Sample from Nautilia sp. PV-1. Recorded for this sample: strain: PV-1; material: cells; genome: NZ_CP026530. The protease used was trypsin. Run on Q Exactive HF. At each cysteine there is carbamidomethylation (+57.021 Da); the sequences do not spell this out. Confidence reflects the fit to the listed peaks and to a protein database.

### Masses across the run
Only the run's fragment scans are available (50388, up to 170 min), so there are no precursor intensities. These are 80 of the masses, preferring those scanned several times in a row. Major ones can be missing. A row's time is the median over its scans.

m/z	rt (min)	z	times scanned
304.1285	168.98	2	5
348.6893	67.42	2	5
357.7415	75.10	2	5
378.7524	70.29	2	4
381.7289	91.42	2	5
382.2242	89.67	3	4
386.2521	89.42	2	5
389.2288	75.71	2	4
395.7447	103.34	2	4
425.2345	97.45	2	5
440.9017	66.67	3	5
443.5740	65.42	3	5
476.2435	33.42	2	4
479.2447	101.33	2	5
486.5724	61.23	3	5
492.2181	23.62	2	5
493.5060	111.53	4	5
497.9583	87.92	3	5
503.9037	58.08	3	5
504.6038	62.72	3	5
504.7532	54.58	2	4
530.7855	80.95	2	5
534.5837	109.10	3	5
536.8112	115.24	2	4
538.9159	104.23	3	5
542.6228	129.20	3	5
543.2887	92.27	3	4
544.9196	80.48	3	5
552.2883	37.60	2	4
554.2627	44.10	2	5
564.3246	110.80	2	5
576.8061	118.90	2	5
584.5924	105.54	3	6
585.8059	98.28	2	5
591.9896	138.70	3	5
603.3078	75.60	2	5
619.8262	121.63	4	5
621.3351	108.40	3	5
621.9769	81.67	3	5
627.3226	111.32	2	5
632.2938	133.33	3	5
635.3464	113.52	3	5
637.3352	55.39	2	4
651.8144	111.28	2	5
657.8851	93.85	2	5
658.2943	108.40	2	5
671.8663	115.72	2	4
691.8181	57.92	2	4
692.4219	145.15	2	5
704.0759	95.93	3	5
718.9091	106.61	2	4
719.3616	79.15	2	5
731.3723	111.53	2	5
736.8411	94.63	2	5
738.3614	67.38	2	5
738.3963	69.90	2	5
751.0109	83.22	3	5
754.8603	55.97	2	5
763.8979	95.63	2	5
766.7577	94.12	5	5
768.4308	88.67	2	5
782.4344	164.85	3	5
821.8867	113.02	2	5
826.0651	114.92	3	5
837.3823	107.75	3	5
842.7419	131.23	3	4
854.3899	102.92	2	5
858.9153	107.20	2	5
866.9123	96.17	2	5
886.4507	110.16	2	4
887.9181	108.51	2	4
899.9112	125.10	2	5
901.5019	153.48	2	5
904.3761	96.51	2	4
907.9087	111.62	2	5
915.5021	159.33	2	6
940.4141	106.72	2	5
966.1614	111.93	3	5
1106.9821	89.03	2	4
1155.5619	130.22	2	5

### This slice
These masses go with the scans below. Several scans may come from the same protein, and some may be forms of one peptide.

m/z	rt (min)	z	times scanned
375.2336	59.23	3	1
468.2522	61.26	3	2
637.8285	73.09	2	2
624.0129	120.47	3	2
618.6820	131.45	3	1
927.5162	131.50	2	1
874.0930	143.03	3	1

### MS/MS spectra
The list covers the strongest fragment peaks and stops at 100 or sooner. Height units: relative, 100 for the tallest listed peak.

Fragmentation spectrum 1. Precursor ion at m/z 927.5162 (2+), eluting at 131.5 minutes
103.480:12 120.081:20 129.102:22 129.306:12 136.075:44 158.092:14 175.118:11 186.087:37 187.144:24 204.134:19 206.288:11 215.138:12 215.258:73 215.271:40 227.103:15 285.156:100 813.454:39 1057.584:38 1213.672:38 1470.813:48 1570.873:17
Best hit: NAVVGSIGVIMPHYVIGK 90%
Protein: PfaP (NAMH_0290, B9L7V5, Nautilia profundicola)
Fragment matches: 129.102 [y1-H2O], 136.075 [imm(Y)], 158.092 [a2], 186.087 [b2], 204.134 [y2], 285.156 [b3], 813.454 [y7], 1057.584 [y9], 1213.672 [y11], 1470.813 [y14]

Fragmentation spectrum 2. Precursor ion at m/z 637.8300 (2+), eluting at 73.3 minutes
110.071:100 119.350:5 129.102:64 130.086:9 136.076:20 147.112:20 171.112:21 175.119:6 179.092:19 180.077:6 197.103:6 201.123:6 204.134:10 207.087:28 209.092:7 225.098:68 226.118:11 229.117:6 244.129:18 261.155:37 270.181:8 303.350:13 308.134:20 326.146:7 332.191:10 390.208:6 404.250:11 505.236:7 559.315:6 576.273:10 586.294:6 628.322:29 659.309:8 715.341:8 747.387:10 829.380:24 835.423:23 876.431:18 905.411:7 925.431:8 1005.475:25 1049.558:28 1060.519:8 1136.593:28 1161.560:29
Best hit: IGVEEDDITVGK 99%
Protein: PfaP (NAMH_0290, B9L7V5, Nautilia profundicola)
Fragment matches: 129.102 [y1-H2O], 130.086 [y1-NH3], 147.112 [y1], 171.112 [b2], 204.134 [y2], 270.181 [b3], 404.250 [y4], 747.387 [y7], 876.431 [y8], 1005.475 [y9], 1161.560 [y11]

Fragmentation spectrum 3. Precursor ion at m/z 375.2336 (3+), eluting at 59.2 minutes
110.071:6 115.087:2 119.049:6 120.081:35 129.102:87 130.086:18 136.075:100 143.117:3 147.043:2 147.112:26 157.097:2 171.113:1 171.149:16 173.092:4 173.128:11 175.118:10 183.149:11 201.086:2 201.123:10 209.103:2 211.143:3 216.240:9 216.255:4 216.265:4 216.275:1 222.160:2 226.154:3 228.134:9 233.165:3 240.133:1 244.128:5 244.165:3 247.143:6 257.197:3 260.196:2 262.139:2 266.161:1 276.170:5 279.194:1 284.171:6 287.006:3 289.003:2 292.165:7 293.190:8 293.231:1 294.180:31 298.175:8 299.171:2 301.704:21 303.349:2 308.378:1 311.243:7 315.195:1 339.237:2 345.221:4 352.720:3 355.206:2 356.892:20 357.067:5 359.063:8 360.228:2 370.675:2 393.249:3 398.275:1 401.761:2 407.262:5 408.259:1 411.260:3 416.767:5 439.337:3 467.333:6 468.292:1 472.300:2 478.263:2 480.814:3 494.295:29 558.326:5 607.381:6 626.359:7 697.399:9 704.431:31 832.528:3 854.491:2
Best hit: YKKPISLFK 99%
Protein: PfaP (NAMH_0290, B9L7V5, Nautilia profundicola)
Fragment matches: 120.081 [imm(F)], 129.102 [y1-H2O], 130.086 [y1-NH3], 136.075 [imm(Y)], 147.112 [y1], 173.128 [int IS-CO], 183.149 [int PI-CO], 201.123 [int IS], 211.143 [int PI], 226.154 [int KP], 257.197 [int KK], 276.170 [y2-H2O], 292.165 [b2], 294.180 [y2], 298.175 [int PIS], 339.237 [int KPI], 352.720 [y6^2], 407.262 [y3], 411.260 [int PISL], 416.767 [y7^2], 467.333 [int KKPI], 472.300 [y8-NH3^2], 480.814 [y8^2], 494.295 [y4], 558.326 [int PISLF], 607.381 [y5], 704.431 [y6], 832.528 [y7]

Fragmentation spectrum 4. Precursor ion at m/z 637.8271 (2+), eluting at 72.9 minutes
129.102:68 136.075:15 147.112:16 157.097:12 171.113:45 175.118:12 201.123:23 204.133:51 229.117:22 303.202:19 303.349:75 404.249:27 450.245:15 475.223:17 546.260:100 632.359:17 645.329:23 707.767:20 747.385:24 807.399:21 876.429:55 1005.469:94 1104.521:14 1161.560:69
The same precursor as scan 2 and at about the same time. The peaks in common include scan 2's b2, y1, y2, y4, y7, y8, y9 and y11.
Best hit: IGVEEDDITVGK 99%
Protein: PfaP (NAMH_0290, B9L7V5, Nautilia profundicola)
Fragment matches: 129.102 [y1-H2O], 147.112 [y1], 157.097 [int GV], 171.113 [b2], 201.123 [int TV], 204.133 [y2], 229.117 [int VE], 303.202 [y3], 404.249 [y4], 632.359 [y6], 747.385 [y7], 876.429 [y8], 1005.469 [y9], 1161.560 [y11]

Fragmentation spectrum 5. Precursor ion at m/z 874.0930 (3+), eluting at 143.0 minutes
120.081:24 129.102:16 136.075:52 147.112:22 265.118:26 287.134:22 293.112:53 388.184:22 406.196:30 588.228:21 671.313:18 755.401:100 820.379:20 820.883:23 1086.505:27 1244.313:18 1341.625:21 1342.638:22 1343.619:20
Best hit: EYLLVFNTPGGSPSASDEFNAYLK with an M+1 precursor 90%
Protein: PfaP (NAMH_0290, B9L7V5, Nautilia profundicola)
Fragment matches: 120.081 [imm(F)], 129.102 [y1-H2O], 136.075 [imm(Y)], 147.112 [y1], 265.118 [a2], 293.112 [b2], 388.184 [b3-H2O], 406.196 [b3], 671.313 [y12^2], 755.401 [y6], 820.379 [y16^2], 820.883 [y16^2+i], 1086.505 [y9], 1341.625 [y12], 1342.638 [y12+i]

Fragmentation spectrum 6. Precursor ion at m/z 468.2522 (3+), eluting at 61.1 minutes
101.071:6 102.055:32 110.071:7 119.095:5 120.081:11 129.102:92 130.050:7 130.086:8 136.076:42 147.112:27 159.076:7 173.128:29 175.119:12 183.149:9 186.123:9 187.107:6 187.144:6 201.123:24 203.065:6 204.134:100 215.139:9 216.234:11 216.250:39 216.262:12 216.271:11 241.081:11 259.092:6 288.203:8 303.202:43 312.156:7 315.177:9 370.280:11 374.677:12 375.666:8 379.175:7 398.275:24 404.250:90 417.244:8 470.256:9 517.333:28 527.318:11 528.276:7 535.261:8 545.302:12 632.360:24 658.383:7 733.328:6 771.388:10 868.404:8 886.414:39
Against scan 2, this peptide measures about 128.09 Da heavier. The peaks in common include that scan's y1, y2 and y4. Shifted by that mass: scan 2's b3 to 398.275 (b4 here).
Best hit: KIGVEEDDITVGK 99%
Protein: PfaP (NAMH_0290, B9L7V5, Nautilia profundicola)
Fragment matches: 102.055 [imm(E)], 129.102 [y1-H2O], 130.086 [y1-NH3], 147.112 [y1], 173.128 [int TV-CO], 186.123 [y2-H2O], 187.107 [y2-NH3], 187.144 [int IT-CO], 201.123 [int TV], 204.134 [y2], 215.139 [int IT], 241.081 [int EE-H2O], 259.092 [int EE], 303.202 [y3], 370.280 [a4], 398.275 [b4], 404.250 [y4], 517.333 [y5], 527.318 [b5], 632.360 [y6], 771.388 [b7], 868.404 [b8-H2O], 886.414 [b8]

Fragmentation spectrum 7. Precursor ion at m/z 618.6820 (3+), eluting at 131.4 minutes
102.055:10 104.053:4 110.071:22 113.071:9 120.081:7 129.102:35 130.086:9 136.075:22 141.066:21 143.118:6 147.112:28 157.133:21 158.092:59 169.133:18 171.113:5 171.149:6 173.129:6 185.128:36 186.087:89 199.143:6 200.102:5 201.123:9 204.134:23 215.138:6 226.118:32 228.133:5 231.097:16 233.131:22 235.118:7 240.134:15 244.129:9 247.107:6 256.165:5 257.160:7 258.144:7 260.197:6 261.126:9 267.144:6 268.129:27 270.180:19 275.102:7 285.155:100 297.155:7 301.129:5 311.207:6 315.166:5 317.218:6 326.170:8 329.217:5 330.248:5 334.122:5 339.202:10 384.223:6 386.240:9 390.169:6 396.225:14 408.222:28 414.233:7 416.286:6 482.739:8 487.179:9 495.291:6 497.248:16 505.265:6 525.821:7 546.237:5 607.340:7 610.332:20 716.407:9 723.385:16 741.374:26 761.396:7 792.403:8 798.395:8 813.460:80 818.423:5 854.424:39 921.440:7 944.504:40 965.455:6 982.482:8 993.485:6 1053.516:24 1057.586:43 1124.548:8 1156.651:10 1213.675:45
Same neutral mass as scan 1, at another charge and at about the same time. Recurring here: that scan's b2, b3, y2, y7, y9 and y11.
Best hit: NAVVGSIGVIMPHYVIGK 99%
Protein: PfaP (NAMH_0290, B9L7V5, Nautilia profundicola)
Fragment matches: 104.053 [imm(M)], 110.071 [imm(H)], 129.102 [y1-H2O], 130.086 [y1-NH3], 136.075 [imm(Y)], 143.118 [int AV-CO], 147.112 [y1], 158.092 [a2], 171.113 [int AV], 171.149 [int VV-CO], 173.129 [int SI-CO], 186.087 [b2], 199.143 [int VV], 201.123 [int SI], 204.134 [y2], 226.118 [int VGS-H2O], 235.118 [int PH], 240.134 [int GSI-H2O], 244.129 [int VGS], 257.160 [a3], 258.144 [int GSI], 267.144 [b3-H2O], 268.129 [b3-NH3], 270.180 [int AVV], 285.155 [b3], 301.129 [int HY], 315.166 [int GSIG], 317.218 [y3], 384.223 [b4], 416.286 [y4], 497.248 [int PHYV], 607.340 [y11^2], 610.332 [int PHYVI], 716.407 [y6], 813.460 [y7], 944.504 [y8], 1057.586 [y9], 1156.651 [y10], 1213.675 [y11]
Probable co-eluting peptide: IAAQMMAIFGGK [z=2] - 185.128 [b2], 256.165 [b3], 408.222 [y4], 723.385 [y7], 854.424 [y8], 982.482 [y9], 1053.516 [y10]

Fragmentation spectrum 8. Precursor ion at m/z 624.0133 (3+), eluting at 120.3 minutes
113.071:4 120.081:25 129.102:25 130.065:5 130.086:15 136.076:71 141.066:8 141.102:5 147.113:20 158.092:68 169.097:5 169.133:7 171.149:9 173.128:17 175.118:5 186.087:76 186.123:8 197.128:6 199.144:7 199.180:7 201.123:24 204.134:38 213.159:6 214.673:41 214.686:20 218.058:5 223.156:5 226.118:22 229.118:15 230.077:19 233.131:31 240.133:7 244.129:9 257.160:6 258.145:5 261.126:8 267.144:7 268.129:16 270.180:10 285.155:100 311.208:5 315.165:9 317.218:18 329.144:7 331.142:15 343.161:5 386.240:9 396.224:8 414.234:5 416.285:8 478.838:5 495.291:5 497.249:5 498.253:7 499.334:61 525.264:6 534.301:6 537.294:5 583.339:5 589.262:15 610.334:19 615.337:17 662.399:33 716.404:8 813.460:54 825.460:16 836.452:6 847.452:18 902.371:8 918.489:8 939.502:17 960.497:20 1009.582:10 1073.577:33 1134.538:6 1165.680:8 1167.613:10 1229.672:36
Compared with scan 7, the neutral mass is about 15.99 Da heavier. Recurring here: that scan's b2, b3, y1, y2, y3, y4, y6 and y7. Shifted by that mass, divided by the ion's charge: scan 7's y8 to 960.497, y9 to 1073.577, y11 to 1229.672, y11^2 to 615.337.
Best hit: NAVVGSIGVIM[Oxidation]PHYVIGK 99%
Protein: PfaP (NAMH_0290, B9L7V5, Nautilia profundicola)
Fragment matches: 129.102 [y1-H2O], 130.086 [y1-NH3], 136.076 [imm(Y)], 147.113 [y1], 158.092 [a2], 171.149 [int VV-CO], 173.128 [int SI-CO], 186.087 [b2], 186.123 [y2-H2O], 199.144 [int VV], 201.123 [int SI], 204.134 [y2], 213.159 [int VI], 226.118 [int VGS-H2O], 240.133 [int GSI-H2O], 244.129 [int VGS], 257.160 [a3], 258.145 [int GSI], 267.144 [b3-H2O], 268.129 [b3-NH3], 270.180 [int AVV], 285.155 [b3], 315.165 [int GSIG], 317.218 [y3], 416.285 [y4], 497.249 [int PHYV], 537.294 [y9^2], 583.339 [y11-CH4SO^2], 610.334 [int PHYVI], 615.337 [y11^2], 716.404 [y6], 813.460 [y7], 960.497 [y8], 1009.582 [y9-CH4SO], 1073.577 [y9], 1229.672 [y11]
Probable co-eluting peptide: M[Oxidation]LDNVIDLNYYPVRK [z=3] - 261.126 [b2], 499.334 [y4], 589.262 [b5], 662.399 [y5], 825.460 [y6], 939.502 [y7], 1167.613 [y9]

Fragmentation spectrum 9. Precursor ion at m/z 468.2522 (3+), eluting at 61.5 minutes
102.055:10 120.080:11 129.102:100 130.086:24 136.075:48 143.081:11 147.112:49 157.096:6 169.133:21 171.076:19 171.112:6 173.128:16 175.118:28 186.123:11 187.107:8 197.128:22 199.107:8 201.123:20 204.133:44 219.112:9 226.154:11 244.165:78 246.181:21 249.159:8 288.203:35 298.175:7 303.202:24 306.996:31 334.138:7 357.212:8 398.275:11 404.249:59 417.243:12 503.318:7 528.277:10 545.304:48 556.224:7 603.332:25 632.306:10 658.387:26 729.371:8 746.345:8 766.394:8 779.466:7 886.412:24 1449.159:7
Same precursor as scan 6 and at about the same time. Shared peaks include that scan's b4, b8, y1, y2, y3 and y4.
Best hit: KIGVEEDDITVGK 99%
Protein: PfaP (NAMH_0290, B9L7V5, Nautilia profundicola)
Fragment matches: 102.055 [imm(E)], 129.102 [y1-H2O], 130.086 [y1-NH3], 147.112 [y1], 186.123 [y2-H2O], 187.107 [y2-NH3], 204.133 [y2], 303.202 [y3], 398.275 [b4], 404.249 [y4], 729.371 [y7-H2O], 886.412 [b8]

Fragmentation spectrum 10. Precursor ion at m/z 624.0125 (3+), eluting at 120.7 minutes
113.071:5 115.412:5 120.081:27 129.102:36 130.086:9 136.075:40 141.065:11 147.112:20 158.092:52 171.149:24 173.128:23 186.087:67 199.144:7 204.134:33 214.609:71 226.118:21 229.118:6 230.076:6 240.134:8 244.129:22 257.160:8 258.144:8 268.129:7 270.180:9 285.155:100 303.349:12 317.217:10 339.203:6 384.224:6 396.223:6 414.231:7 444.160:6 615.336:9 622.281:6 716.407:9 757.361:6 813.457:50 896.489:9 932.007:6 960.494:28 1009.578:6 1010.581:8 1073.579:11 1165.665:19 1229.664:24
The same precursor as scan 8 and at about the same time. Recurring here: scan 8's y2, y3, y6, y7, y8, y9, y11 and y11^2.
Best hit: NAVVGSIGVIM[Oxidation]PHYVIGK 99%
Protein: PfaP (NAMH_0290, B9L7V5, Nautilia profundicola)
Fragment matches: 129.102 [y1-H2O], 130.086 [y1-NH3], 136.075 [imm(Y)], 147.112 [y1], 158.092 [a2], 171.149 [int VV-CO], 186.087 [b2], 199.144 [int VV], 204.134 [y2], 226.118 [int VGS-H2O], 240.134 [int GSI-H2O], 244.129 [int VGS], 257.160 [a3], 258.144 [int GSI], 268.129 [b3-NH3], 270.180 [int AVV], 285.155 [b3], 317.217 [y3], 384.224 [b4], 615.336 [y11^2], 716.407 [y6], 813.457 [y7], 960.494 [y8], 1009.578 [y9-CH4SO], 1073.579 [y9], 1165.665 [y11-CH4SO], 1229.664 [y11]

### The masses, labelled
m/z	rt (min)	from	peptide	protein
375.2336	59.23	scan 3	YKKPISLFK	PfaP (B9L7V5)
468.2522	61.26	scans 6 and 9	KIGVEEDDITVGK	PfaP (B9L7V5)
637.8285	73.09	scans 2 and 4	IGVEEDDITVGK	PfaP (B9L7V5)
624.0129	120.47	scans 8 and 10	NAVVGSIGVIM[Oxidation]PHYVIGK	PfaP (B9L7V5)
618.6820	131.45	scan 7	NAVVGSIGVIMPHYVIGK	PfaP (B9L7V5)
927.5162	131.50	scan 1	NAVVGSIGVIMPHYVIGK	PfaP (B9L7V5)
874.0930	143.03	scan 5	EYLLVFNTPGGSPSASDEFNAYLK with an M+1 precursor	PfaP (B9L7V5)

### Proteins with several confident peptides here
- Scans 1, 2, 3, 4, 5, 6, 7, 8, 9 and 10: 5 peptides of PfaP (NAMH_0290, B9L7V5, Nautilia profundicola). These scans cover residues 91-114, 149-166 and 170-191 of its 300 residues.